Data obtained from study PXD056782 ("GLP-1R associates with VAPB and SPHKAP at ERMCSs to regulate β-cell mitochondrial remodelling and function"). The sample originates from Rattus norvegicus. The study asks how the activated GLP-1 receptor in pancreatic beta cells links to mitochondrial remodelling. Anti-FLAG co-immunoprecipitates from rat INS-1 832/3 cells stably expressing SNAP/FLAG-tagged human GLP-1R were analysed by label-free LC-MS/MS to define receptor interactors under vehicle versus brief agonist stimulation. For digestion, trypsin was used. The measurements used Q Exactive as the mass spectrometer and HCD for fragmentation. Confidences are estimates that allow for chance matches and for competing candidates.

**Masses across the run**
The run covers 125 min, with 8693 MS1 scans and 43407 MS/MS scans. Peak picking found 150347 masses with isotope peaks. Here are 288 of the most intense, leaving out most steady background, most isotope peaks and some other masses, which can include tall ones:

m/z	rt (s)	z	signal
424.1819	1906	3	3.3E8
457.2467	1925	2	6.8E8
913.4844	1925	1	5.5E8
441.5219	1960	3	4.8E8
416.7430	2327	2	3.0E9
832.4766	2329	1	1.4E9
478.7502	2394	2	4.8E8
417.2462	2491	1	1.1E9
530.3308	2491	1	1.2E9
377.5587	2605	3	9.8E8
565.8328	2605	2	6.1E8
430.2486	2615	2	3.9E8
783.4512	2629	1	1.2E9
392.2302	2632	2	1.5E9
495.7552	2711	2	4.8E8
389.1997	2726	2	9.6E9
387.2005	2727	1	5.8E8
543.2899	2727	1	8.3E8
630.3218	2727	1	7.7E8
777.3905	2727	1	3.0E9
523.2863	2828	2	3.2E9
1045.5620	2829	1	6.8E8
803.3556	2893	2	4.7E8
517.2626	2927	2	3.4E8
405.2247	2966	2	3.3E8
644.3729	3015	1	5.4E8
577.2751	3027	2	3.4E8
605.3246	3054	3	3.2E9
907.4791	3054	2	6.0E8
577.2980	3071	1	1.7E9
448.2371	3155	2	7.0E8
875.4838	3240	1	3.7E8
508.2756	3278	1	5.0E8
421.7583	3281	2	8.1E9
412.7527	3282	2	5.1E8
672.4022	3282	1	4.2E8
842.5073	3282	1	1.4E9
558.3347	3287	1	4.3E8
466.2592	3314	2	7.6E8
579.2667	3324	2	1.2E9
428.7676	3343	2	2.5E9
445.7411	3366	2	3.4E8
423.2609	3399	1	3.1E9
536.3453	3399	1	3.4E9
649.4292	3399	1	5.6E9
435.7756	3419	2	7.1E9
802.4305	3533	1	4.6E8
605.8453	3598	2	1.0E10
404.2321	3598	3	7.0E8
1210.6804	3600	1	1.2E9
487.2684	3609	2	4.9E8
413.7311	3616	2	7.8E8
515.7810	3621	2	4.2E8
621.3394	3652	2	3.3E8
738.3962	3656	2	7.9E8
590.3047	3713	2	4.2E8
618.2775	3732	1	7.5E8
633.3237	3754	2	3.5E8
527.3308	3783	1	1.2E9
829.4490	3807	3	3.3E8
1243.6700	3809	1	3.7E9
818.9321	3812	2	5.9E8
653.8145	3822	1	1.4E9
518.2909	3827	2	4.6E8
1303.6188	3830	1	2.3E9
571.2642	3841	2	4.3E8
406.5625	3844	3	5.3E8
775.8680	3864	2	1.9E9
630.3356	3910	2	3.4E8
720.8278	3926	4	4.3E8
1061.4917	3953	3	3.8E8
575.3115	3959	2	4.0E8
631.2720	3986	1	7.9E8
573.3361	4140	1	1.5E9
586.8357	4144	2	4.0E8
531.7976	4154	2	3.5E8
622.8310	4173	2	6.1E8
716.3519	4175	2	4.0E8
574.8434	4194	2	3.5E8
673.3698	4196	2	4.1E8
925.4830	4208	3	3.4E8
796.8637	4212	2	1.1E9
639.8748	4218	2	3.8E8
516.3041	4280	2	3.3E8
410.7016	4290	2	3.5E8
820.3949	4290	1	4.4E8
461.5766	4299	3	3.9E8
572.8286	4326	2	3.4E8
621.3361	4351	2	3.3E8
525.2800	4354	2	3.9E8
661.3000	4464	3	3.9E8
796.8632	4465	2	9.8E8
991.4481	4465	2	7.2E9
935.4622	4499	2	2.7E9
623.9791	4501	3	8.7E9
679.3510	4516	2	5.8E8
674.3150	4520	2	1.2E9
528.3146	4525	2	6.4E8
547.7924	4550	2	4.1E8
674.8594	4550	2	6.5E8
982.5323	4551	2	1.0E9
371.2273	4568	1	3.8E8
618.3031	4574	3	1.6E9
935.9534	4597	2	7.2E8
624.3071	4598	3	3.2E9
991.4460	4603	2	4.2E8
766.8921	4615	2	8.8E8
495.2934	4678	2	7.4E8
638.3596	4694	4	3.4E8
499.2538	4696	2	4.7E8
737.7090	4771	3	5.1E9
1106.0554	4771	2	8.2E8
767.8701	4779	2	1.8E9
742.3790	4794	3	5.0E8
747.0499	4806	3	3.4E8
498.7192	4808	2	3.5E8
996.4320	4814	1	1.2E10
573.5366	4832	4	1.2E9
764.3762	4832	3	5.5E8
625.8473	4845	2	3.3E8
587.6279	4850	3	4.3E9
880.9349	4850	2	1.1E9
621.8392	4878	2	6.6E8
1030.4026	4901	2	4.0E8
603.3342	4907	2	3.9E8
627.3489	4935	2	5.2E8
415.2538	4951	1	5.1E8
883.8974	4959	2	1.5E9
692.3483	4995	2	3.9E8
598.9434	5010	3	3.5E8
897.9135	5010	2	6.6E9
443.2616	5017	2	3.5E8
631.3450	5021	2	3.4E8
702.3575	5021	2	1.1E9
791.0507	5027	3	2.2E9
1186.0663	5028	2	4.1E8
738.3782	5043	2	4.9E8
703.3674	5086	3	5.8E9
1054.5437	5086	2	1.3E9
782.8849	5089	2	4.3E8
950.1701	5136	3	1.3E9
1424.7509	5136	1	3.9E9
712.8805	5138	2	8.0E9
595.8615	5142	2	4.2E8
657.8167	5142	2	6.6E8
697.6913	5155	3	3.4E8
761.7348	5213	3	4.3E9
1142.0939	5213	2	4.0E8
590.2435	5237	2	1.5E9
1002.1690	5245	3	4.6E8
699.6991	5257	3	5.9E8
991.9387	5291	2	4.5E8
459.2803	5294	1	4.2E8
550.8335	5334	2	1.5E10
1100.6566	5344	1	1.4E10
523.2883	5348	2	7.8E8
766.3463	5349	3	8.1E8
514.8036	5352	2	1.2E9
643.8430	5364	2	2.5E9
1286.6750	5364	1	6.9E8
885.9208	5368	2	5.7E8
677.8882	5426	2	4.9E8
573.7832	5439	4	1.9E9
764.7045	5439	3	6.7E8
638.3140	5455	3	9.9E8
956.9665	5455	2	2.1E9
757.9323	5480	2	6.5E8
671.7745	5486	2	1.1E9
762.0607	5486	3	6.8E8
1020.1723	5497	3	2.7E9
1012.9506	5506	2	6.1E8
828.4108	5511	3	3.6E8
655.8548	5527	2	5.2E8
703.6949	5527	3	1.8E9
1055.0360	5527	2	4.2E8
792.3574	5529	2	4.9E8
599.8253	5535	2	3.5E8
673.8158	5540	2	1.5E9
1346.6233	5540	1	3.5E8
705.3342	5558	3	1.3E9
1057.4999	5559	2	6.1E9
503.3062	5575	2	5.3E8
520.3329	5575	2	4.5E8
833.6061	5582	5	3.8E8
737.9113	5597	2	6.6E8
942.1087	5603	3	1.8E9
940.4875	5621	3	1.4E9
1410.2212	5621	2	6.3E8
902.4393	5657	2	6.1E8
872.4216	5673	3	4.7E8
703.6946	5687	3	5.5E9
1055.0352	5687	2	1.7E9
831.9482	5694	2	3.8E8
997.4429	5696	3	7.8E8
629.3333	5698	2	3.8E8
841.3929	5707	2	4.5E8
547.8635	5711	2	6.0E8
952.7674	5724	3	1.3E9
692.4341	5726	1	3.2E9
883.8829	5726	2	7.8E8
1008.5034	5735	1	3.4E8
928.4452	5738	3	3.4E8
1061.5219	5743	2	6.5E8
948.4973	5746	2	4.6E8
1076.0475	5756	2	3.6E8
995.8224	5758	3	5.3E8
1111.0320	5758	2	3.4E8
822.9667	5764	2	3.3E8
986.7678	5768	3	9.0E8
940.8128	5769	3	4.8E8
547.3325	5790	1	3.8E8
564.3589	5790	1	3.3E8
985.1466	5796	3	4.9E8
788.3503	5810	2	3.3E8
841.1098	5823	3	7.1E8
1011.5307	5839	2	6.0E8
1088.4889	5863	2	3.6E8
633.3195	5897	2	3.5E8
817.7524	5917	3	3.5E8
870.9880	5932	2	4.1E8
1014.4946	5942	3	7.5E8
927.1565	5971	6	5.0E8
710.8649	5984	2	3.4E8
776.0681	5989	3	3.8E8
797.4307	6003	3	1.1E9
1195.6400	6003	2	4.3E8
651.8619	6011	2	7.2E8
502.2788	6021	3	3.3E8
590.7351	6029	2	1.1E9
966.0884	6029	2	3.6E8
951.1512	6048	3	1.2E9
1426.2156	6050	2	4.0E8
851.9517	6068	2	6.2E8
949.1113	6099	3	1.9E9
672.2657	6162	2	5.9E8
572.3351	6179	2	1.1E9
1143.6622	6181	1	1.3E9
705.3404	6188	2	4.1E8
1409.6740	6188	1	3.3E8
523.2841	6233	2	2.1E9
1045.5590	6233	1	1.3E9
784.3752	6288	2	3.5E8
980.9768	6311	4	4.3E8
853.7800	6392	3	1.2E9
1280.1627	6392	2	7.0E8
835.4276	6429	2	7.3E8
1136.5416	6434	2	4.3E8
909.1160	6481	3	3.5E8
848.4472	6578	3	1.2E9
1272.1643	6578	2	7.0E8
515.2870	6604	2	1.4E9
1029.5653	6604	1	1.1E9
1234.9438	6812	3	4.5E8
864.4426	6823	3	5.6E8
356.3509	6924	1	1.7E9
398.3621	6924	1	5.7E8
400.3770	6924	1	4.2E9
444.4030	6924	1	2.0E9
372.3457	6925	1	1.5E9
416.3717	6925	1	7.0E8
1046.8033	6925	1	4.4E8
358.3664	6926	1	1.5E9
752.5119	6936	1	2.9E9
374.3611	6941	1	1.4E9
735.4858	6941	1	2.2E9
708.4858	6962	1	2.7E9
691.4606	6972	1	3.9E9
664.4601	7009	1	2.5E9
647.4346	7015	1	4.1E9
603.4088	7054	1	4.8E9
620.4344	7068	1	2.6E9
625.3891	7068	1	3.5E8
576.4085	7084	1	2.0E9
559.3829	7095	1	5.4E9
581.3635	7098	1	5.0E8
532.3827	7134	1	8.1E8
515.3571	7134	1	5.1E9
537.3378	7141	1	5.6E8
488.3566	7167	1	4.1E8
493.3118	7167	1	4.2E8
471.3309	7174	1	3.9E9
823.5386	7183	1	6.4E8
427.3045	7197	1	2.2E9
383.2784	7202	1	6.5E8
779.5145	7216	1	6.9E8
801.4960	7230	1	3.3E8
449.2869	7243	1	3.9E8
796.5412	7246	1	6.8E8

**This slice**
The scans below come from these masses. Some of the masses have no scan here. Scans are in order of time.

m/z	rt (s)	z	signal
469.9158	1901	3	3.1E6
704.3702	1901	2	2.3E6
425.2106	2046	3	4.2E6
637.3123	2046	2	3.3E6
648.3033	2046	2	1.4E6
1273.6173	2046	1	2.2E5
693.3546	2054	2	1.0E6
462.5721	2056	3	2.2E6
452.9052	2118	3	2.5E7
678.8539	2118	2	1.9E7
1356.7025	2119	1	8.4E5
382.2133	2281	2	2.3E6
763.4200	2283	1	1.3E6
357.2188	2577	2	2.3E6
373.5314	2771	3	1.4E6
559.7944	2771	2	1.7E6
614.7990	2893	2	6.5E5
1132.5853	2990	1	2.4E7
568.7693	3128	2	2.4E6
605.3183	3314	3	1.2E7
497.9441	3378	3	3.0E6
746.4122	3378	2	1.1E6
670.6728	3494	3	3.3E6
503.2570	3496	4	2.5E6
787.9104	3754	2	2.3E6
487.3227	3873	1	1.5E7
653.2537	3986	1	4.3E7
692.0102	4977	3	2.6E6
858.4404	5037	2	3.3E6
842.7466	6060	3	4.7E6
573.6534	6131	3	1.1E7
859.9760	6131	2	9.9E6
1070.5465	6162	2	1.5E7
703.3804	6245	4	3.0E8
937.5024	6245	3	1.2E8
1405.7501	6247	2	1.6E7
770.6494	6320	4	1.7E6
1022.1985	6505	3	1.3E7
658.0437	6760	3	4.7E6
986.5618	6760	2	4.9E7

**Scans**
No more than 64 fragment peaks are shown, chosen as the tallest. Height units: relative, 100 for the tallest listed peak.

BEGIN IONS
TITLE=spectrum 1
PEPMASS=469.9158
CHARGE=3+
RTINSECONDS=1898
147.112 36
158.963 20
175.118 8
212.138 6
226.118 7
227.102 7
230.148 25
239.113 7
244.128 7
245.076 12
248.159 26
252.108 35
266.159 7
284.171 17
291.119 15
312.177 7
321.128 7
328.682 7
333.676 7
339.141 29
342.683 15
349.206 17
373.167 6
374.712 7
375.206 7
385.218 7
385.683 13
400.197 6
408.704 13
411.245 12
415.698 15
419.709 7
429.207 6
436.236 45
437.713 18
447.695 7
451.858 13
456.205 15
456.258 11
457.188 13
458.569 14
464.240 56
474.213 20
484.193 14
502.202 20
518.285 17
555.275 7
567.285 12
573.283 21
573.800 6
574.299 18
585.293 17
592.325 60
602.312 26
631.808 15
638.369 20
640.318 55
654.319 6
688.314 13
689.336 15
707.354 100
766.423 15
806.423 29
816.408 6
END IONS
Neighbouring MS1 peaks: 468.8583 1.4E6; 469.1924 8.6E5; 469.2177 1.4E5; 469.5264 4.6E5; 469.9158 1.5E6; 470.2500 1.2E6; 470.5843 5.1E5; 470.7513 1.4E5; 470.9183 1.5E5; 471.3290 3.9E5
Assignments: 147.11: y1 | 248.16: y2 | 349.21: y3 | 436.24: y4 | 592.33: y6 | 707.35: y7 | 806.42: y8 | 518.29: y10++ | 640.32: y12++ | 244.13: b2 | 373.17: b3 | 474.21: b4 | 602.31: b5 | 816.41: b7 | 408.70: b7++ | 230.15: y2-H2O | 689.34: y7-H2O | 573.80: y11-H2O++ | 574.30: y11-NH3++ | 631.81: y12-NH3++ | 226.12: b2-H2O | 227.10: b2-NH3 | 456.21: b4-H2O | 457.19: b4-NH3 | 342.68: b6-NH3++ | 400.20: b7-NH3++ | 464.24: precursor-NH3+++ | 245.08: internal DE
Ranked matches:
* KDETKVDGVSTTK	0.99

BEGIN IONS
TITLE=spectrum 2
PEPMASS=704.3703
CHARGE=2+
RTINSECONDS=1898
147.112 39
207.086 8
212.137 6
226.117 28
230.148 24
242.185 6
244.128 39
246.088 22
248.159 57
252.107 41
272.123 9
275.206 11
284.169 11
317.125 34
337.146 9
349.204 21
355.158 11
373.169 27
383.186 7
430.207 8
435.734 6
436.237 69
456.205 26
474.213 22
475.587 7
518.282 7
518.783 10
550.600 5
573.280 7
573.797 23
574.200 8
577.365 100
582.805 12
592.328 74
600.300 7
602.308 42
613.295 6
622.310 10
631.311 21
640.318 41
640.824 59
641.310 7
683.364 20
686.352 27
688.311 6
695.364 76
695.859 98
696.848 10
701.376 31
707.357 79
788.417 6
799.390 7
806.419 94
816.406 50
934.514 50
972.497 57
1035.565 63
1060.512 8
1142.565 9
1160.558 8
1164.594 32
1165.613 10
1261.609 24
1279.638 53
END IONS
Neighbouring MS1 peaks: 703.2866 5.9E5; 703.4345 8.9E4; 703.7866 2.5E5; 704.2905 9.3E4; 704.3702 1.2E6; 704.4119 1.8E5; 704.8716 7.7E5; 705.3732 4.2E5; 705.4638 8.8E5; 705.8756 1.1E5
The same neutral mass as scan 1, in a different charge state and at about the same time. Recurring here: that scan's y2, y3, y4, y6, y7, y8, y10++ and y12++.
Assignments: 147.11: y1 | 248.16: y2 | 349.20: y3 | 436.24: y4 | 592.33: y6 | 707.36: y7 | 806.42: y8 | 934.51: y9 | 1035.57: y10 | 518.28: y10++ | 1164.59: y11 | 582.81: y11++ | 1279.64: y12 | 640.32: y12++ | 244.13: b2 | 373.17: b3 | 474.21: b4 | 602.31: b5 | 701.38: b6 | 816.41: b7 | 972.50: b9 | 1160.56: b11 | 1261.61: b12 | 631.31: b12++ | 230.15: y2-H2O | 788.42: y8-H2O | 573.80: y11-H2O++ | 226.12: b2-H2O | 355.16: b3-H2O | 456.21: b4-H2O | 683.36: b6-H2O | 799.39: b7-NH3 | 1142.57: b11-H2O | 622.31: b12-H2O++ | 695.36: precursor-H2O++ | 695.86: precursor-NH3++ | 272.12: internal VDG | 640.82: y12++ M+1
Ranked matches:
* KDETKVDGVSTTK	0.99

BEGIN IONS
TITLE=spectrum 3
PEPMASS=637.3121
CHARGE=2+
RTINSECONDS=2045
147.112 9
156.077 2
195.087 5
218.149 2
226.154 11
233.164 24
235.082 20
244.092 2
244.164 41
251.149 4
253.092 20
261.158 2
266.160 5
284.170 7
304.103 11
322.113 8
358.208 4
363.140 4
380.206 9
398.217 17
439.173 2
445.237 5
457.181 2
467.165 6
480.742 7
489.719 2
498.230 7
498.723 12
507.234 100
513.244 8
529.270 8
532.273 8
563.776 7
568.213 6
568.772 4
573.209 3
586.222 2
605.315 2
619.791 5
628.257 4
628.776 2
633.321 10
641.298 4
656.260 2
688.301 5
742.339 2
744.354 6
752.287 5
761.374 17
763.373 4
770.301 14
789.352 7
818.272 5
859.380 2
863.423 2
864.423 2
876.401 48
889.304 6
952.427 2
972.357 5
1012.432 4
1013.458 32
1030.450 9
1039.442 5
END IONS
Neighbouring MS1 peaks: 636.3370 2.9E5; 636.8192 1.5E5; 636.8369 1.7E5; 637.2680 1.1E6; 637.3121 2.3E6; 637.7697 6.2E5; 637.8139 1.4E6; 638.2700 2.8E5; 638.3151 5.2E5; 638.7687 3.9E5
Assignments: 147.11: y1 | 244.16: y2 | 358.21: y3 | 445.24: y4 | 532.27: y5 | 633.32: y6 | 761.37: y7 | 876.40: y8 | 1013.46: y9 | 507.23: y9++ | 563.78: y10++ | 261.16: b2 | 398.22: b3 | 513.24: b4 | 641.30: b5 | 742.34: b6 | 1030.45: b9 | 226.15: y2-H2O | 744.35: y7-NH3 | 859.38: y8-NH3 | 498.23: y9-H2O++ | 498.72: y9-NH3++ | 380.21: b3-H2O | 1012.43: b9-H2O | 233.16: a2 | 244.09: internal DQ | 251.15: internal IH | 253.09: internal HD
Ranked matches:
* FIHDQTSSNPK	0.99

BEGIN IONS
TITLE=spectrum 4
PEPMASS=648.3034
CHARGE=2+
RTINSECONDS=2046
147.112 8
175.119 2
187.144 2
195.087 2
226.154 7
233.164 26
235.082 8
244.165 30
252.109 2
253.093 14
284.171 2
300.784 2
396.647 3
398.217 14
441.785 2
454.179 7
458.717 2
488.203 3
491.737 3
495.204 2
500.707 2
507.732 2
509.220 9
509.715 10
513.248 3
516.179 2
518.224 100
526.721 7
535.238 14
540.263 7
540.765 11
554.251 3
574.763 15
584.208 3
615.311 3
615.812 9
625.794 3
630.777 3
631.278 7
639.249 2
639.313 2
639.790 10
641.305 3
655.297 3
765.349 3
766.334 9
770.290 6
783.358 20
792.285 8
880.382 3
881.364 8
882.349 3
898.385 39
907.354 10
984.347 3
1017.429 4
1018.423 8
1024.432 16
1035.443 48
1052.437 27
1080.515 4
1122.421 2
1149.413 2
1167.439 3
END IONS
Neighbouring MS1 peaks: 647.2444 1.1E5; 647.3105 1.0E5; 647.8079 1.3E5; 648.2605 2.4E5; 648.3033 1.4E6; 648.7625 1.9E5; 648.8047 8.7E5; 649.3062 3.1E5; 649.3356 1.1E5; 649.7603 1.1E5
Assignments: none
Ranked matches: unknown

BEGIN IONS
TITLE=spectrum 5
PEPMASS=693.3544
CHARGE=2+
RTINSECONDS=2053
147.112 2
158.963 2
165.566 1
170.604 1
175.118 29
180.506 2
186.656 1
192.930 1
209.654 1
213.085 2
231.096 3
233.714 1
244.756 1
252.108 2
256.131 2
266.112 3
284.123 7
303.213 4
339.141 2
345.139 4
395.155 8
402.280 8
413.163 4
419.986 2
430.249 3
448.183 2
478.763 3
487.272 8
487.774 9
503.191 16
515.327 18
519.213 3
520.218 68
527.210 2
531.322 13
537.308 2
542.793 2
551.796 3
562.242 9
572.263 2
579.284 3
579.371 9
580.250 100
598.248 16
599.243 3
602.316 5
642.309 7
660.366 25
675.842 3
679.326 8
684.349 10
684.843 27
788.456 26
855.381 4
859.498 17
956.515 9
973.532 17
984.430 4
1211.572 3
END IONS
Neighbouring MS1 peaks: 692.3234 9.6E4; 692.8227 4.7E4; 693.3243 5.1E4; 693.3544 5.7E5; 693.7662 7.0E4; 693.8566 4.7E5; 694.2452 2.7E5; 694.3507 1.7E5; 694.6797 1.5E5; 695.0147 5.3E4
Assignments: 175.12: y1 | 303.21: y2 | 402.28: y3 | 531.32: y4 | 660.37: y5 | 788.46: y6 | 859.50: y7 | 430.25: y7++ | 973.53: y8 | 487.27: y8++ | 551.80: y9++ | 602.32: y10++ | 284.12: b3 | 413.16: b4 | 527.21: b5 | 598.25: b6 | 855.38: b8 | 984.43: b9 | 1211.57: b11 | 956.52: y8-NH3 | 478.76: y8-NH3++ | 542.79: y9-H2O++ | 266.11: b3-H2O | 395.16: b4-H2O | 256.13: a3 | 684.35: precursor-H2O++ | 684.84: precursor-NH3++ | 213.09: internal TE-H2O | 231.10: internal TE | 345.14: internal TEN | 487.77: y8++ M+1
Ranked matches:
* [-17.0265]-QATENAKEEVKR	0.99

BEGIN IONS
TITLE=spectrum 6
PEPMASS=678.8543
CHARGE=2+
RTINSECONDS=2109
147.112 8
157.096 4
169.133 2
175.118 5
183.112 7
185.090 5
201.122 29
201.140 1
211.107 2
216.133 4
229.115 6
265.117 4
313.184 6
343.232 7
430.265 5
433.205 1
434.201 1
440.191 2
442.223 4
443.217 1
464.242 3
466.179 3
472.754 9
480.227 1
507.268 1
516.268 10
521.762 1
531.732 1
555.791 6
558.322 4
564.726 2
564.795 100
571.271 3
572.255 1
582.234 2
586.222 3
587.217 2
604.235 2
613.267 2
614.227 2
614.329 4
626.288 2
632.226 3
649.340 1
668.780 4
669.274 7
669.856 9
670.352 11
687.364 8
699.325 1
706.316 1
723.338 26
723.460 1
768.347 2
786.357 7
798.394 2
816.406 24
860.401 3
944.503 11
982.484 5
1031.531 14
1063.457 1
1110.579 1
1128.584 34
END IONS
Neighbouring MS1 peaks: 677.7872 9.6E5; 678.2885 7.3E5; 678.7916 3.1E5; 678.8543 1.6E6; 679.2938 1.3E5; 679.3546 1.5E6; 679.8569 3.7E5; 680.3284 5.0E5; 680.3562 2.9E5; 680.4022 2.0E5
Assignments: 147.11: y1 | 343.23: y3 | 430.27: y4 | 558.32: y5 | 687.36: y6 | 816.41: y7 | 944.50: y8 | 472.75: y8++ | 1031.53: y9 | 516.27: y9++ | 1128.58: y10 | 564.80: y10++ | 614.33: y11++ | 229.12: b2 | 798.39: y7-H2O | 464.24: y8-NH3++ | 507.27: y9-H2O++ | 1110.58: y10-H2O | 555.79: y10-H2O++ | 211.11: b2-H2O | 201.12: a2 | 157.10: internal PS-CO | 185.09: internal PS | 216.13: internal SK | 313.18: internal PSK | 571.27: internal PSKEE | 699.33: internal PSKEEQ
Ranked matches:
* EVPSKEEQSPVK	0.99

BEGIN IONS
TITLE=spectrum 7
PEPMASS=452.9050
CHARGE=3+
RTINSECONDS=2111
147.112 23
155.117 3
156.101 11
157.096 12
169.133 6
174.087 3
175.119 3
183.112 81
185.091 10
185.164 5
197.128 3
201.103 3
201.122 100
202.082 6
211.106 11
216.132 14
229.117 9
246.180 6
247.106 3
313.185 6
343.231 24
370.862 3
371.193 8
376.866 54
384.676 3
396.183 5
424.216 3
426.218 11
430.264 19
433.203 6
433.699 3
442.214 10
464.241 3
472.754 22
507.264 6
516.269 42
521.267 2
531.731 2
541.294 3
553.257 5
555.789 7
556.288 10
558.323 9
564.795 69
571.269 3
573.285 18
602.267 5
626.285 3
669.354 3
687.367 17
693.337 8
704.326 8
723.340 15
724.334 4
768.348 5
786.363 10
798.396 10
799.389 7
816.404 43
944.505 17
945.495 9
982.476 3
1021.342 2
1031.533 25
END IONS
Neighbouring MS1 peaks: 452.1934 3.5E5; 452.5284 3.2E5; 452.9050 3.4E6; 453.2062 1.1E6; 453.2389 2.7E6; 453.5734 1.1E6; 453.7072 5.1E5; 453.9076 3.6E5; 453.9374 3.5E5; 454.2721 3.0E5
Same neutral mass as scan 6, in a different charge state and at about the same time. Recurring here: scan 6's y5, y6, y7, y8, y8++, y9, y9++ and y10++.
Assignments: 147.11: y1 | 246.18: y2 | 343.23: y3 | 430.26: y4 | 558.32: y5 | 687.37: y6 | 816.40: y7 | 944.51: y8 | 472.75: y8++ | 1031.53: y9 | 516.27: y9++ | 564.80: y10++ | 376.87: y10+++ | 229.12: b2 | 541.29: b5 | 669.35: y6-H2O | 798.40: y7-H2O | 464.24: y8-NH3++ | 507.26: y9-H2O++ | 555.79: y10-H2O++ | 556.29: y10-NH3++ | 211.11: b2-H2O | 201.12: a2 | 157.10: internal PS-CO | 169.13: internal VP-CO | 185.09: internal PS | 197.13: internal VP | 216.13: internal SK | 313.19: internal PSK | 571.27: internal PSKEE
Ranked matches:
* EVPSKEEQSPVK	0.99

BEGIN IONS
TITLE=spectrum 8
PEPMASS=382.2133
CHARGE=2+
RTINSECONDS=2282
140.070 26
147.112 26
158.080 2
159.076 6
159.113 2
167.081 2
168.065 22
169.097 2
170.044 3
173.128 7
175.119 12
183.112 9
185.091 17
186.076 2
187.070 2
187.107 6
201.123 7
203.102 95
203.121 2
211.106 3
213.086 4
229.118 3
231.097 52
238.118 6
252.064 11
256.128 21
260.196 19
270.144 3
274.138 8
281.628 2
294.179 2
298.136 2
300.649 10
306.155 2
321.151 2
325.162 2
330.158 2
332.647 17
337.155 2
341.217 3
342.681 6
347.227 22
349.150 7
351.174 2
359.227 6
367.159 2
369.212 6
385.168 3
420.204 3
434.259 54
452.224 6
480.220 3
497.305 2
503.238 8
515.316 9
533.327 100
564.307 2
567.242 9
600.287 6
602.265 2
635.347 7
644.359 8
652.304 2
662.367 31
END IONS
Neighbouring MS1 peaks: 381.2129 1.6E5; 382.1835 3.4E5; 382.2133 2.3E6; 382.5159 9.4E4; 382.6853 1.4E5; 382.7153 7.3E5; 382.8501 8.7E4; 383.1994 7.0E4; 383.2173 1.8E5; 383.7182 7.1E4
Assignments: 147.11: y1 | 260.20: y2 | 347.23: y3 | 434.26: y4 | 533.33: y5 | 662.37: y6 | 231.10: b2 | 515.32: y5-H2O | 644.36: y6-H2O | 213.09: b2-H2O | 203.10: a2 | 159.11: internal VS-CO | 169.10: internal VS-H2O | 173.13: internal SL-CO | 183.11: internal SL-H2O | 187.11: internal VS | 201.12: internal SL | 211.11: internal EV-H2O | 229.12: internal EV | 256.13: internal VSS-H2O | 274.14: internal VSS
Ranked matches:
* TEVSSLK	0.99

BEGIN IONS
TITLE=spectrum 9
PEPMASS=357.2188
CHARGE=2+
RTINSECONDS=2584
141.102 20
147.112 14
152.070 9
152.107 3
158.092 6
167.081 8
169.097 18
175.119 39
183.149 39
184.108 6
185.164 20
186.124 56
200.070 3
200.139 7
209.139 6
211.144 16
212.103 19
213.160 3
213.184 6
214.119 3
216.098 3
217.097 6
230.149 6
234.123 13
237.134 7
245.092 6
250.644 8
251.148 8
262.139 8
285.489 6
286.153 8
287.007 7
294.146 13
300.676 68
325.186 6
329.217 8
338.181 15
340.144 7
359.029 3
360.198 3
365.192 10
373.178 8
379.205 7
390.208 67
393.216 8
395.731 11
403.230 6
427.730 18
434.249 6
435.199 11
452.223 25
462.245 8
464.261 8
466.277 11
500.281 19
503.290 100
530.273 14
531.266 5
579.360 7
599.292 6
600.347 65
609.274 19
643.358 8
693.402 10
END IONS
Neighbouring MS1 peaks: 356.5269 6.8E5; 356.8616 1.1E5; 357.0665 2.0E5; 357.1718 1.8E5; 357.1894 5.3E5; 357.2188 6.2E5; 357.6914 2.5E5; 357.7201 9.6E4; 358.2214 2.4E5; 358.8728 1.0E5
Assignments: none
Ranked matches: none found

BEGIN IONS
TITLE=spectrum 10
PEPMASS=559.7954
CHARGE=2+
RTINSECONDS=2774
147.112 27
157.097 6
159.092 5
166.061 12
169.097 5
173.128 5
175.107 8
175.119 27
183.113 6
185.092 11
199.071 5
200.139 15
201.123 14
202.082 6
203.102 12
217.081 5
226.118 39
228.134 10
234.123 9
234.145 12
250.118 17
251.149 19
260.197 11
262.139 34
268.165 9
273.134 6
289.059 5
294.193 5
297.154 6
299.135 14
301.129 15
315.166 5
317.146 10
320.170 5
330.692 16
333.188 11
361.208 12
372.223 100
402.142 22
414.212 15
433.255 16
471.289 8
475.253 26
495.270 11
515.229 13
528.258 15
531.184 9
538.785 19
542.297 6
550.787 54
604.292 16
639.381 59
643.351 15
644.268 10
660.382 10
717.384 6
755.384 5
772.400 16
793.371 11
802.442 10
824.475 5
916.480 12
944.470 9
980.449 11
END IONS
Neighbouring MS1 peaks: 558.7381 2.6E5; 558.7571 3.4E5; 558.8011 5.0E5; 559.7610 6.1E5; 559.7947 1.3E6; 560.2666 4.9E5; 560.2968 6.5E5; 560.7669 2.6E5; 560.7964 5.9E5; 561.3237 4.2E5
Assignments: 147.11: y1 | 372.22: y3 | 471.29: y4 | 639.38: y6 | 802.44: y7 | 916.48: y8 | 203.10: b2 | 317.15: b3 | 185.09: b2-H2O | 299.14: b3-H2O | 175.11: a2 | 550.79: precursor-H2O++ | 268.17: internal PAV
Ranked matches:
* TTNYPAVPQK	0.99

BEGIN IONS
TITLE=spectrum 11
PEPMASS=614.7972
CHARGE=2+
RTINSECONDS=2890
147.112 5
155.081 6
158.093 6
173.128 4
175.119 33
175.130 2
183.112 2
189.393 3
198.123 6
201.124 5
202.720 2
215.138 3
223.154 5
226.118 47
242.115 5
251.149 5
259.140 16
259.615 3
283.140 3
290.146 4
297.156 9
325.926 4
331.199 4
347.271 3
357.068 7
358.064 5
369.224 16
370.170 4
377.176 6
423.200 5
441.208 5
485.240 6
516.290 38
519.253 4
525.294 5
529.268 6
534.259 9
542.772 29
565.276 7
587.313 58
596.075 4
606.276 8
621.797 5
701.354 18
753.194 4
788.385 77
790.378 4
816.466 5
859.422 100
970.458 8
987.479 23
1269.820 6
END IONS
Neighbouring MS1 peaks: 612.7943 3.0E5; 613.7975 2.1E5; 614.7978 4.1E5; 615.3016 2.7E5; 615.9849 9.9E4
Assignments: 175.12: y1 | 290.15: y2 | 377.18: y3 | 587.31: y5 | 701.35: y6 | 788.39: y7 | 859.42: y8 | 987.48: y9 | 542.77: y10++ | 242.12: b3 | 370.17: b4 | 441.21: b5 | 158.09: y1-NH3 | 970.46: y9-NH3 | 485.24: y9-H2O++ | 534.26: y10-NH3++ | 423.20: b5-H2O | 606.28: precursor-NH3++ | 155.08: internal GP | 173.13: internal LS-CO | 183.11: internal LS-H2O | 198.12: internal PQ-CO | 201.12: internal LS | 226.12: internal PQ | 283.14: internal GPQ | 297.16: internal PQA
Ranked matches:
* SGPQASNPLSDR	0.99

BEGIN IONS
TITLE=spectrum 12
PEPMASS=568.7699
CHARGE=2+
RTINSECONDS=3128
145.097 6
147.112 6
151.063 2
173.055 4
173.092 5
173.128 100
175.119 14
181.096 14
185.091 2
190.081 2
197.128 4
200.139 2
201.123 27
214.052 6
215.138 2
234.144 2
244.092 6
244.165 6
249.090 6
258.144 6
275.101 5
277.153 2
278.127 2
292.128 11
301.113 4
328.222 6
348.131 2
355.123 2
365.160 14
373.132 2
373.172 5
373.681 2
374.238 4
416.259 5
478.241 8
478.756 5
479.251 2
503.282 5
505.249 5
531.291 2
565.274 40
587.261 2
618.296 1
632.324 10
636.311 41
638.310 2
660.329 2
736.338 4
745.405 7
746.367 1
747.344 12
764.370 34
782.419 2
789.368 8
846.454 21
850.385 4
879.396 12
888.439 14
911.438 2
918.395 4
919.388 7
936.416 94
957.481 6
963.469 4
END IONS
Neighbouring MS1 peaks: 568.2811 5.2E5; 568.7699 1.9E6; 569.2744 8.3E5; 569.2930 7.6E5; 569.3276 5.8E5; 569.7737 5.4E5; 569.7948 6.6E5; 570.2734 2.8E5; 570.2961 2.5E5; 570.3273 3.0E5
Assignments: 175.12: y1 | 278.13: y2 | 365.16: y3 | 478.24: y4 | 565.27: y5 | 636.31: y6 | 764.37: y7 | 879.40: y8 | 936.42: y9 | 201.12: b2 | 258.14: b3 | 373.17: b4 | 348.13: y3-NH3 | 618.30: y6-H2O | 747.34: y7-NH3 | 373.68: y7-H2O++ | 919.39: y9-NH3 | 173.13: a2 | 173.06: internal GD | 244.09: internal DQ | 301.11: internal GDQ
Ranked matches:
* SLGDQASISCR	0.99

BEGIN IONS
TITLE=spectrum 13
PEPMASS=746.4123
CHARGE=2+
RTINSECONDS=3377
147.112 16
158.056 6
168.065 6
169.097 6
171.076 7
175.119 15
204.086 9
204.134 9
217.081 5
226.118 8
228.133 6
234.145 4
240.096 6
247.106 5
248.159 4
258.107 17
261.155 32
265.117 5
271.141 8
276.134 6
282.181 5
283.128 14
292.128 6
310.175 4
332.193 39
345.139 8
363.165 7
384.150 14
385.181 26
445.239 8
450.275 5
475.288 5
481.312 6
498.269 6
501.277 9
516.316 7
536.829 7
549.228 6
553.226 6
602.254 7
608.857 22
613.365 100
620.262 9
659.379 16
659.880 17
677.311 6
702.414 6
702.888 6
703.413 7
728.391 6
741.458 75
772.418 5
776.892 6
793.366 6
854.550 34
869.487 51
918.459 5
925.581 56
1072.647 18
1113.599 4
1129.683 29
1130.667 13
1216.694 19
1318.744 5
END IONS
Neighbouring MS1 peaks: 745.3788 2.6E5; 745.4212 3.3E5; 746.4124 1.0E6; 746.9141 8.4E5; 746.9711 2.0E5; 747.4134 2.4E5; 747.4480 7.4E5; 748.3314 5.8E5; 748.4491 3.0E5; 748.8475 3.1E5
Assignments: 147.11: y1 | 204.13: y2 | 261.16: y3 | 332.19: y4 | 516.32: y6 | 613.37: y7 | 741.46: y8 | 854.55: y9 | 925.58: y10 | 1072.65: y11 | 536.83: y11++ | 1129.68: y12 | 1216.69: y13 | 608.86: y13++ | 659.38: y14++ | 702.89: y15++ | 258.11: b3-H2O | 345.14: b4-H2O | 549.23: b6-H2O | 620.26: b7-H2O | 169.10: internal PA | 276.13: internal GFA | 282.18: internal PAI | 292.13: internal SGF | 363.17: internal SGFA | 659.88: y14++ M+1
Ranked matches:
* SSTSGFAIKPAIAGGK	0.99

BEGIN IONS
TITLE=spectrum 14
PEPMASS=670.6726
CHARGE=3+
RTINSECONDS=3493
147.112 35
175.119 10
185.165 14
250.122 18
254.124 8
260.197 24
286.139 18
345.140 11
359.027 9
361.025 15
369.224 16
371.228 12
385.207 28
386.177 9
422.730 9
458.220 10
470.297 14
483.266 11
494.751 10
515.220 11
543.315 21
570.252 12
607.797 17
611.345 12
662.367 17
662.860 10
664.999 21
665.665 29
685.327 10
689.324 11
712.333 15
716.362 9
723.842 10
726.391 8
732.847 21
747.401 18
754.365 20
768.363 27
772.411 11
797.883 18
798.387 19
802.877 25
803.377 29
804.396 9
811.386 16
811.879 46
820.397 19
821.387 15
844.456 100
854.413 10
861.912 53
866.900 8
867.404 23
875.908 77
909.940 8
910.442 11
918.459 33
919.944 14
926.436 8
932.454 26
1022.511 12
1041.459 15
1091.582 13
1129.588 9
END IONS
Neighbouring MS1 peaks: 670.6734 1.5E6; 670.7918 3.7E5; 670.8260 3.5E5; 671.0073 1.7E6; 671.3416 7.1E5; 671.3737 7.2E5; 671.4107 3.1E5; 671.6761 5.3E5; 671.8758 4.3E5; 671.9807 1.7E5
Assignments: 147.11: y1 | 260.20: y2 | 1022.51: y9 | 386.18: b3 | 515.22: b4 | 685.33: b6 | 494.75: b8++ | 607.80: b10++ | 689.32: b11++ | 732.85: b12++ | 768.36: b13++ | 811.88: b14++ | 875.91: b15++ | 932.45: b16++ | 371.23: y3-NH3 | 861.91: y15-NH3++ | 254.12: b2-NH3 | 723.84: b12-H2O++ | 802.88: b14-H2O++ | 866.90: b15-H2O++ | 665.00: precursor-NH3+++ | 803.38: b14-H2O++ M+1
Ranked matches:
* NRDELGFRPEYSASQLK	0.99

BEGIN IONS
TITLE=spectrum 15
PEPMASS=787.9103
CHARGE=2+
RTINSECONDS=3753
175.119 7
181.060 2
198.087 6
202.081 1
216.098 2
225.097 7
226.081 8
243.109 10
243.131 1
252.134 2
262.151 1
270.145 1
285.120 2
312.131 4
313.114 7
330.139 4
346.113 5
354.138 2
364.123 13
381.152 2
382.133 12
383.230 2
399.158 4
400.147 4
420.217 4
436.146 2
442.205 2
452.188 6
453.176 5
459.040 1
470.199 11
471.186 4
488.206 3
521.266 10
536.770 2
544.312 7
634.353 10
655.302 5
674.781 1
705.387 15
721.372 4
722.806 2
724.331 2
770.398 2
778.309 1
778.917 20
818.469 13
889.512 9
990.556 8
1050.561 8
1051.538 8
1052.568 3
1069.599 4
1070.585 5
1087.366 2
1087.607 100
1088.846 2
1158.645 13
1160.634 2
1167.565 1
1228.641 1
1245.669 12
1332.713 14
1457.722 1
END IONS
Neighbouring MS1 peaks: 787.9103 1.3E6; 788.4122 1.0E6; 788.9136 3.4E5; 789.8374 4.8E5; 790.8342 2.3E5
Assignments: 175.12: y1 | 262.15: y2 | 420.22: y4 | 521.27: y5 | 634.35: y6 | 705.39: y7 | 818.47: y8 | 889.51: y9 | 990.56: y10 | 1087.61: y11 | 544.31: y11++ | 1158.65: y12 | 1245.67: y13 | 1332.71: y14 | 243.11: b2 | 330.14: b3 | 488.21: b5 | 1069.60: y11-H2O | 1070.59: y11-NH3 | 1228.64: y13-NH3 | 225.10: b2-H2O | 226.08: b2-NH3 | 312.13: b3-H2O | 313.11: b3-NH3 | 399.16: b4-H2O | 400.15: b4-NH3 | 470.20: b5-H2O | 471.19: b5-NH3 | 202.08: internal NS | 252.13: internal APT-H2O | 270.15: internal APT | 383.23: internal PTAL
Ranked matches:
* QNSSAPTALALTSASR	0.99

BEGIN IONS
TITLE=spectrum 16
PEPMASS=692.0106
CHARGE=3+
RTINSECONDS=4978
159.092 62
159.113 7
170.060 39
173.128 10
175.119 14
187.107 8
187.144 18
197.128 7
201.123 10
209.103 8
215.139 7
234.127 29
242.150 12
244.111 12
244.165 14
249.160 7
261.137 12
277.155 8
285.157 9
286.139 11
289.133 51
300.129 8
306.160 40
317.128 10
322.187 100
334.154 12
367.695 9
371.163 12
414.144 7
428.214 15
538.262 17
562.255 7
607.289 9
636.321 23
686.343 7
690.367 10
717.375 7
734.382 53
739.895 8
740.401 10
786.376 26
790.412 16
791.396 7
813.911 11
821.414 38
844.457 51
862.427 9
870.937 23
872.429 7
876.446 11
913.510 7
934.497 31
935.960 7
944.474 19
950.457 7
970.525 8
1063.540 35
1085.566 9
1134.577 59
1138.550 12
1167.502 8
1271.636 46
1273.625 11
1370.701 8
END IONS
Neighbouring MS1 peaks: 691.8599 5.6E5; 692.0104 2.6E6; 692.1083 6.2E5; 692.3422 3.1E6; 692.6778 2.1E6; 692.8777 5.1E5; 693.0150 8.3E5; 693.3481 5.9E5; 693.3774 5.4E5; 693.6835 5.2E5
Assignments: 175.12: y1 | 322.19: y2 | 538.26: y4 | 734.38: y6 | 367.70: y6++ | 821.41: y7 | 934.50: y8 | 1063.54: y9 | 1134.58: y10 | 1271.64: y11 | 636.32: y11++ | 1370.70: y12 | 813.91: y15++ | 870.94: y16++ | 944.47: y17++ | 334.15: b2 | 950.46: b17++ | 862.43: y16-NH3++ | 935.96: y17-NH3++ | 562.26: b10-NH3++ | 306.16: a2 | 173.13: internal LS-CO | 197.13: internal PV | 201.12: internal LS | 209.10: internal HA | 300.13: internal NGQ | 159.09: immonium W
Ranked matches:
* WFNGQAVHAELSPVTDFR	0.99

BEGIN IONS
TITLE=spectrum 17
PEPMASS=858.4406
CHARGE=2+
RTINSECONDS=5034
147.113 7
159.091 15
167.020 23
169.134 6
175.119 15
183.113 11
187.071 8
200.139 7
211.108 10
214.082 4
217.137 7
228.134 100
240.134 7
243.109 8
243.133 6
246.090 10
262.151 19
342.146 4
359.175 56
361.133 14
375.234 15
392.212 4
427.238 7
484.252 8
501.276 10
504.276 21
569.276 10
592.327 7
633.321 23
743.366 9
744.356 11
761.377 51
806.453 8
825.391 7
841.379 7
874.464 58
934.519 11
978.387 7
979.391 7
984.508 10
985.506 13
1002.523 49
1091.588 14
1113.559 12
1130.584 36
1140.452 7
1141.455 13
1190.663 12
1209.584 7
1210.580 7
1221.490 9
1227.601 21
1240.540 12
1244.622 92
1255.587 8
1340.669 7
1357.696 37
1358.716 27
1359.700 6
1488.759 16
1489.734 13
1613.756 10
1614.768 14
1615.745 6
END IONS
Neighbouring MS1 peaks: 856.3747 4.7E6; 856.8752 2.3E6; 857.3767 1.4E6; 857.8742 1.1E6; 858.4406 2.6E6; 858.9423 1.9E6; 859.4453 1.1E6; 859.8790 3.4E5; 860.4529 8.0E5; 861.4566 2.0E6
Assignments: 175.12: y1 | 262.15: y2 | 375.23: y3 | 504.28: y4 | 633.32: y5 | 761.38: y6 | 874.46: y7 | 1002.52: y8 | 1130.58: y9 | 1244.62: y10 | 1357.70: y11 | 1488.76: y12 | 228.13: b2 | 359.18: b3 | 743.37: y6-H2O | 744.36: y6-NH3 | 984.51: y8-H2O | 985.51: y8-NH3 | 1113.56: y9-NH3 | 1227.60: y10-NH3 | 1340.67: y11-NH3 | 211.11: b2-NH3 | 342.15: b3-NH3 | 569.28: b5-NH3 | 825.39: b7-NH3 | 200.14: a2 | 243.11: internal NQ | 243.13: internal EL | 246.09: internal NM | 484.25: internal LNQQ
Ranked matches:
* INMLNQQIQEELSR	0.99

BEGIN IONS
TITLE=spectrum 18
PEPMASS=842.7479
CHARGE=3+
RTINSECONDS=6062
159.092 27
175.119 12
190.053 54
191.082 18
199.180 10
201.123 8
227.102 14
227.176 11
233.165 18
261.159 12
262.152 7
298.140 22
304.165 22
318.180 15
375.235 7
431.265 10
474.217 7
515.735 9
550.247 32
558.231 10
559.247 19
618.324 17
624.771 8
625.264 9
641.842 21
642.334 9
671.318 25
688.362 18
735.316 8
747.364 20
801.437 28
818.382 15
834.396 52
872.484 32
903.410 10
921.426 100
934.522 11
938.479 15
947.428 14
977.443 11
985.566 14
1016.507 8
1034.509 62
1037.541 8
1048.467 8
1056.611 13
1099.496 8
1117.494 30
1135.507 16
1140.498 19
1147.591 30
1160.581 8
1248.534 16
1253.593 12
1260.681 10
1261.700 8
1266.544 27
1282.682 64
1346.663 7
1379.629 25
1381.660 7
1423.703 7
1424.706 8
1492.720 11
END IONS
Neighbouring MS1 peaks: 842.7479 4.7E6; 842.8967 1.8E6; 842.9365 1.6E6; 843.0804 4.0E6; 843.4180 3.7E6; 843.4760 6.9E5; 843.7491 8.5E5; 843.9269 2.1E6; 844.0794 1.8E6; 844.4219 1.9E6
Assignments: 175.12: y1 | 262.15: y2 | 375.24: y3 | 618.32: y5 | 747.36: y6 | 834.40: y7 | 921.43: y8 | 1034.51: y9 | 1147.59: y10 | 1260.68: y11 | 558.23: b5 | 671.32: b6 | 818.38: b7 | 947.43: b8 | 474.22: b8++ | 1048.47: b9 | 1135.51: b10 | 1266.54: b11 | 1379.63: b12 | 1492.72: b13 | 903.41: y8-H2O | 1016.51: y9-H2O | 515.74: b9-H2O++ | 1117.49: b10-H2O | 559.25: b10-H2O++ | 1248.53: b11-H2O | 624.77: b11-H2O++ | 199.18: internal LL-CO | 201.12: internal IS | 227.18: internal LL | 233.17: internal IF-CO | 261.16: internal IF
Ranked matches:
* HYGAEIFETSMLLISSENELSR	0.99

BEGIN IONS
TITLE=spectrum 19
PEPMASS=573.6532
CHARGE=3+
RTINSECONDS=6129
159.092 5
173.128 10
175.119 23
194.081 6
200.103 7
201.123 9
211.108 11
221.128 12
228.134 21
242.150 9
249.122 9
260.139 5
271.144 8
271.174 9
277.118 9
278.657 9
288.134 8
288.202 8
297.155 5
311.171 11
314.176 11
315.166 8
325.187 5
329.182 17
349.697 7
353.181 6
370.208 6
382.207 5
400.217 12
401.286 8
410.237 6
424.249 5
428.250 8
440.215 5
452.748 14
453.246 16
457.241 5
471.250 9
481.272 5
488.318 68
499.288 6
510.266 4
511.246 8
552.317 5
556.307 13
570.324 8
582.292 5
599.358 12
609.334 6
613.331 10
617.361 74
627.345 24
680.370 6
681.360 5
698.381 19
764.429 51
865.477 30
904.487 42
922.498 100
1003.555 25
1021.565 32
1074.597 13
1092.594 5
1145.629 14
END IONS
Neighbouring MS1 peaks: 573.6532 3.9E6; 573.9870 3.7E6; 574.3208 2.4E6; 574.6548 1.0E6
Assignments: 175.12: y1 | 288.20: y2 | 401.29: y3 | 488.32: y4 | 617.36: y5 | 764.43: y6 | 865.48: y7 | 922.50: y8 | 1021.57: y9 | 1092.59: y10 | 228.13: b2 | 315.17: b3 | 428.25: b4 | 556.31: b5 | 627.35: b6 | 698.38: b7 | 271.17: y2-NH3 | 904.49: y8-H2O | 452.75: y8-H2O++ | 1003.56: y9-H2O | 1074.60: y10-H2O | 1145.63: y11-H2O | 211.11: b2-NH3 | 297.16: b3-H2O | 410.24: b4-H2O | 609.33: b6-H2O | 680.37: b7-H2O | 681.36: b7-NH3 | 173.13: internal SL-CO | 200.10: internal QA | 201.12: internal SL | 221.13: internal TF-CO | 242.15: internal LQ | 249.12: internal TF | 277.12: internal FE | 311.17: internal QSL-H2O | 329.18: internal QSL | 370.21: internal QAAV | 400.22: internal SLQA | 457.24: internal QSLQ
Ranked matches:
* VQSLQAAVGTFESILR	0.99

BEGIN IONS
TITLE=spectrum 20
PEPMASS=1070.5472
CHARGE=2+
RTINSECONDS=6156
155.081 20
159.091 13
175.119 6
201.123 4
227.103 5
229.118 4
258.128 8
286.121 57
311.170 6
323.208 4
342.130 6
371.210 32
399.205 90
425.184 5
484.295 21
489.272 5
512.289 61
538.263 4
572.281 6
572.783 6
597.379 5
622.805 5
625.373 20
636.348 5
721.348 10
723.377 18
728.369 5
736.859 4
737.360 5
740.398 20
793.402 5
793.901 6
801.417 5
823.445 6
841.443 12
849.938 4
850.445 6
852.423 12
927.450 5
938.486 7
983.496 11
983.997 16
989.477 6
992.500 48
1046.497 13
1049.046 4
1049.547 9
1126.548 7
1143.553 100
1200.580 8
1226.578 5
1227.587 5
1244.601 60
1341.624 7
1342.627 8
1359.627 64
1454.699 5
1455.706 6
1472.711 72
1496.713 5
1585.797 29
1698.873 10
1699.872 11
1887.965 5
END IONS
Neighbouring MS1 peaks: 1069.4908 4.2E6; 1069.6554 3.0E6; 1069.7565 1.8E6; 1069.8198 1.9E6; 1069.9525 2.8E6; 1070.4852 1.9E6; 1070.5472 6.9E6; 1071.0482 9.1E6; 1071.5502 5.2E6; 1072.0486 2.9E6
Assignments: 175.12: y1 | 489.27: y4 | 636.35: y5 | 723.38: y6 | 852.42: y7 | 989.48: y8 | 1046.50: y9 | 1143.55: y10 | 572.28: y10++ | 1244.60: y11 | 622.81: y11++ | 1359.63: y12 | 1472.71: y13 | 736.86: y13++ | 1585.80: y14 | 793.40: y14++ | 1698.87: y15 | 849.94: y15++ | 992.50: y18++ | 311.17: b3 | 983.50: b18++ | 1226.58: y11-H2O | 1227.59: y11-NH3 | 1341.62: y12-H2O | 1454.70: y13-H2O | 984.00: y18-NH3++ | 155.08: internal PG | 201.12: internal ID-CO | 229.12: internal ID | 286.12: internal PGM | 399.21: internal PGML | 512.29: internal PGMLI | 625.37: internal PGMLII | 572.78: y10++ M+1 | 737.36: y13++ M+1 | 793.90: y14++ M+1 | 850.45: y15++ M+1 | 1342.63: y12-H2O M+1 | 1455.71: y13-H2O M+1 | 1699.87: y15 M+1
Ranked matches:
* [+43.0058]-IPGMLIIDTPGHESFSNLR	0.65

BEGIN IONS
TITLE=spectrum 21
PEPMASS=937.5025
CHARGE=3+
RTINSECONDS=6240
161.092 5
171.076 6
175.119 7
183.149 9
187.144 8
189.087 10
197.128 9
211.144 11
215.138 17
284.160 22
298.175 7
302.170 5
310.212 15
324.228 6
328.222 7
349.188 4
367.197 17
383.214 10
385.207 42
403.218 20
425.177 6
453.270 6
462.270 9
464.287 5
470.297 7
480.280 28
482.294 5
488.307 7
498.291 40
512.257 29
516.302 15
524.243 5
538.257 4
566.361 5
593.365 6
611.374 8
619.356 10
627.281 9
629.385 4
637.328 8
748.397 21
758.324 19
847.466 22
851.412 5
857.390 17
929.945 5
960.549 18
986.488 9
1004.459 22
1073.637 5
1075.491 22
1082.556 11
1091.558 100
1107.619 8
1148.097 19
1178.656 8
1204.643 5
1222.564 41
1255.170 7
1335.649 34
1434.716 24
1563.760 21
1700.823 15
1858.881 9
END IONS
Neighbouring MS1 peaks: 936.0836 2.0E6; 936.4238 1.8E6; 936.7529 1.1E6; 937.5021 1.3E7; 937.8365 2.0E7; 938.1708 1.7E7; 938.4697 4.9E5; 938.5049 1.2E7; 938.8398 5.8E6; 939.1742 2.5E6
Assignments: 175.12: y1 | 383.21: y3 | 512.26: y4 | 627.28: y5 | 758.32: y6 | 857.39: y7 | 1004.46: y8 | 1075.49: y9 | 538.26: y9++ | 1222.56: y10 | 1335.65: y11 | 1434.72: y12 | 1563.76: y13 | 1700.82: y14 | 1858.88: y16 | 929.95: y16++ | 986.49: y17++ | 1091.56: y19++ | 1148.10: y20++ | 1204.64: y21++ | 1255.17: y22++ | 189.09: b2 | 302.17: b3 | 403.22: b4 | 516.30: b5 | 629.39: b6 | 1082.56: y19-H2O++ | 171.08: b2-H2O | 284.16: b3-H2O | 385.21: b4-H2O | 498.29: b5-H2O | 611.37: b6-H2O | 161.09: a2 | 488.31: a5 | 183.15: internal IP-CO | 187.14: internal TL-CO | 197.13: internal TL-H2O | 211.14: internal IP | 215.14: internal TL | 310.21: internal LTL-H2O | 324.23: internal LIP | 328.22: internal LTL | 425.18: internal GTHE | 482.29: internal PLLGT | 619.36: internal PLLGTH
Ranked matches:
* STLTLIPLLGTHEVIFAFVMDEHAR	0.99

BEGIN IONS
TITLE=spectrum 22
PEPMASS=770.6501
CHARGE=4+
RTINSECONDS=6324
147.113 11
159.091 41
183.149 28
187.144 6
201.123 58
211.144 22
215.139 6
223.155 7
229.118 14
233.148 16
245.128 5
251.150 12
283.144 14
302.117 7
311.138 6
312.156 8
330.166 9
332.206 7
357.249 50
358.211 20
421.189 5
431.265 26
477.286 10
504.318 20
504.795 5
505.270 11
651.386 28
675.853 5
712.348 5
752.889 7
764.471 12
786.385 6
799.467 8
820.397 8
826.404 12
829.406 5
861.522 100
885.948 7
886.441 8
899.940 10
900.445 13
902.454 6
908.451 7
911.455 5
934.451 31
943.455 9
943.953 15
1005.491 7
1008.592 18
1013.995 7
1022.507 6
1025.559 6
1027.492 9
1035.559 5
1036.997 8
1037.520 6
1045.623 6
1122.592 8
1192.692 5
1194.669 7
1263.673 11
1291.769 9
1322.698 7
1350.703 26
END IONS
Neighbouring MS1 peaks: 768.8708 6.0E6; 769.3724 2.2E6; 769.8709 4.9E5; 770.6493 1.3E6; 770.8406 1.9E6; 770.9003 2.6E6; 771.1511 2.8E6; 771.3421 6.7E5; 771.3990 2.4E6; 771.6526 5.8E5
Assignments: 147.11: y1 | 357.25: y3 | 504.32: y4 | 651.39: y5 | 764.47: y6 | 861.52: y7 | 431.27: y7++ | 1008.59: y8 | 504.80: y8++ | 1194.67: y9 | 229.12: b2 | 330.17: b3 | 799.47: b7 | 1025.56: b9 | 1263.67: b11 | 1350.70: b12 | 675.85: b12++ | 752.89: b14++ | 826.40: b15++ | 899.94: b16++ | 943.46: b17++ | 908.45: b23+++ | 900.45: y15-NH3++ | 312.16: b3-H2O | 934.45: b17-H2O++ | 1027.49: b18-H2O++ | 201.12: a2 | 1322.70: a12 | 183.15: internal PI-CO | 187.14: internal IT-CO | 211.14: internal PI | 215.14: internal IT | 245.13: internal FP | 302.12: internal PGM[+15.9949] | 358.21: internal FPI | 421.19: internal FSW | 159.09: immonium W | 943.95: b17++ M+1
Ranked matches:
* DITLSIRPETHSPGM[+15.9949]FSWFPIFFPIK	0.99

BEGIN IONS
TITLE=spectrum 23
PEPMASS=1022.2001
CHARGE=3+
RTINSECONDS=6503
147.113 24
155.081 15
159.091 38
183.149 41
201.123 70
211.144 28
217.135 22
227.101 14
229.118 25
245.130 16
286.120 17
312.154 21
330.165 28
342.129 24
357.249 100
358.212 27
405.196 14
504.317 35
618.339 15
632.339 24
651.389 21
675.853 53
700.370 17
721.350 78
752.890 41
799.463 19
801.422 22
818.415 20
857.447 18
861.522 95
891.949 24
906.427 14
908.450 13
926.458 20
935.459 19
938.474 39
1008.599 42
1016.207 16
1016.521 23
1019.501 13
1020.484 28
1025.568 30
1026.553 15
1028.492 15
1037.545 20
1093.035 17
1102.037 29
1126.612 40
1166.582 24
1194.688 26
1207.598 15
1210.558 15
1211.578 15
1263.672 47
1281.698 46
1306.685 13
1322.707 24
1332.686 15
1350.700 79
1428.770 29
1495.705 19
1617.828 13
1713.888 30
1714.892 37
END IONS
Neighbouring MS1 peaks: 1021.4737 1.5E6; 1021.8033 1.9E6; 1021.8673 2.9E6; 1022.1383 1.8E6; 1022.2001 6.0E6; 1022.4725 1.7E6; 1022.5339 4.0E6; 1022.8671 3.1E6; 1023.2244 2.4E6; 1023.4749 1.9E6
Assignments: 147.11: y1 | 357.25: y3 | 504.32: y4 | 651.39: y5 | 861.52: y7 | 1008.60: y8 | 1281.70: y10 | 1428.77: y11 | 1713.89: y14 | 857.45: y14++ | 229.12: b2 | 330.17: b3 | 799.46: b7 | 1025.57: b9 | 1126.61: b10 | 1263.67: b11 | 632.34: b11++ | 1350.70: b12 | 675.85: b12++ | 752.89: b14++ | 818.42: b15++ | 891.95: b16++ | 935.46: b17++ | 1028.49: b18++ | 1102.04: b19++ | 312.15: b3-H2O | 1332.69: b12-H2O | 926.46: b17-H2O++ | 1019.50: b18-H2O++ | 1093.04: b19-H2O++ | 201.12: a2 | 1322.71: a12 | 155.08: internal PG | 183.15: internal PI-CO | 211.14: internal PI | 217.14: internal FP-CO | 227.10: internal PE | 245.13: internal FP | 286.12: internal PGM | 358.21: internal FPI | 159.09: immonium W | 1714.89: y14 M+1
Ranked matches:
* DITLSIRPETHSPGMFSWFPIFFPIK with an M+1 precursor	0.99

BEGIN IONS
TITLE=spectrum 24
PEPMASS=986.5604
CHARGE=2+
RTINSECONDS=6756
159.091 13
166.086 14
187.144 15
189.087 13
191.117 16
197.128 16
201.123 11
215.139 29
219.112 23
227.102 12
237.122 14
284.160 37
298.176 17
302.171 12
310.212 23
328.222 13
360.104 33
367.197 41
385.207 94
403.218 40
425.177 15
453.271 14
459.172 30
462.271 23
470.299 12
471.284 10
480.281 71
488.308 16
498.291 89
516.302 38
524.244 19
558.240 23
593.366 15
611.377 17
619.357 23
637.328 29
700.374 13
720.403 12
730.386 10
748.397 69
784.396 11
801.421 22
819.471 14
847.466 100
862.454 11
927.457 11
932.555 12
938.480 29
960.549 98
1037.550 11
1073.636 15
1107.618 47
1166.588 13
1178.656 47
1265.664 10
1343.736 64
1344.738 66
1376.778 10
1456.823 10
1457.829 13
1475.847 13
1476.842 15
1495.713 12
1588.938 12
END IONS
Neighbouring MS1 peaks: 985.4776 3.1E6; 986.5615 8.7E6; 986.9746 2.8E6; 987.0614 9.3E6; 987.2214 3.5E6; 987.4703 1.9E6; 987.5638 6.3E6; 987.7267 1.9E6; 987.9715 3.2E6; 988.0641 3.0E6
Relative to scan 21, the neutral mass is about 838.38 Da lighter. Shared peaks include that scan's b2, b3, b4 and b5. Shifted by that mass: that scan's y14 to 862.45 (y7 here).
Assignments: 166.09: y1 | 237.12: y2 | 862.45: y7 | 1343.74: y12 | 1456.82: y13 | 189.09: b2 | 302.17: b3 | 403.22: b4 | 516.30: b5 | 1376.78: b13 | 1475.85: b14 | 1588.94: b15 | 219.11: y2-H2O | 284.16: b3-H2O | 385.21: b4-H2O | 498.29: b5-H2O | 611.38: b6-H2O | 1457.83: b14-H2O | 488.31: a5 | 310.21: internal LTL-H2O | 328.22: internal LTL | 425.18: internal GTHE | 619.36: internal PLLGTH | 1344.74: y12 M+1 | 1476.84: b14 M+1
Ranked matches:
* STLTLIPLLGTHEVIFAF	0.99

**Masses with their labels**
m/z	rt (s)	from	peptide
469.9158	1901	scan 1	KDETKVDGVSTTK
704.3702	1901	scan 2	KDETKVDGVSTTK
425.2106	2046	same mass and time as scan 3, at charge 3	FIHDQTSSNPK
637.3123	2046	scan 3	FIHDQTSSNPK
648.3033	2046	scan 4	unassigned
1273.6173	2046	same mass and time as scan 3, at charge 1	FIHDQTSSNPK
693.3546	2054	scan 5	[-17.0265]-QATENAKEEVKR
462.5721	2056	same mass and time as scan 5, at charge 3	[-17.0265]-QATENAKEEVKR
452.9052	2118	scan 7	EVPSKEEQSPVK
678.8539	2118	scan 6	EVPSKEEQSPVK
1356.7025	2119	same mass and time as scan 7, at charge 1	EVPSKEEQSPVK
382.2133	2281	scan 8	TEVSSLK
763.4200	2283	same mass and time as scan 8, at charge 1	TEVSSLK
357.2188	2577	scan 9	unassigned
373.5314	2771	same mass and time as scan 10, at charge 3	TTNYPAVPQK
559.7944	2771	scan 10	TTNYPAVPQK
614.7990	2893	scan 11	SGPQASNPLSDR
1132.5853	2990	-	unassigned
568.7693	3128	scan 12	SLGDQASISCR
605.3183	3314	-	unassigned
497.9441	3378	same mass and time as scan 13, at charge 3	SSTSGFAIKPAIAGGK
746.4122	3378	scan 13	SSTSGFAIKPAIAGGK
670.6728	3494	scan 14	NRDELGFRPEYSASQLK
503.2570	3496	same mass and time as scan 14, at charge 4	NRDELGFRPEYSASQLK
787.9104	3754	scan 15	QNSSAPTALALTSASR
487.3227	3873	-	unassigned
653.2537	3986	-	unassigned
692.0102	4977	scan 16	WFNGQAVHAELSPVTDFR
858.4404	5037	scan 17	INMLNQQIQEELSR
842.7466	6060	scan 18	HYGAEIFETSMLLISSENELSR
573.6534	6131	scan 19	VQSLQAAVGTFESILR
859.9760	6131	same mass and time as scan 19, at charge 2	VQSLQAAVGTFESILR
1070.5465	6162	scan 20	[+43.0058]-IPGMLIIDTPGHESFSNLR (uncertain)
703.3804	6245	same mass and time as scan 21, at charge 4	STLTLIPLLGTHEVIFAFVMDEHAR
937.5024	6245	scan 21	STLTLIPLLGTHEVIFAFVMDEHAR
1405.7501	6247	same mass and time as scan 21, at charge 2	STLTLIPLLGTHEVIFAFVMDEHAR
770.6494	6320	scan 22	DITLSIRPETHSPGM[+15.9949]FSWFPIFFPIK
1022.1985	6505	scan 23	DITLSIRPETHSPGMFSWFPIFFPIK with an M+1 precursor
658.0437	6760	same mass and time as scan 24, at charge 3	STLTLIPLLGTHEVIFAF
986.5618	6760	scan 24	STLTLIPLLGTHEVIFAF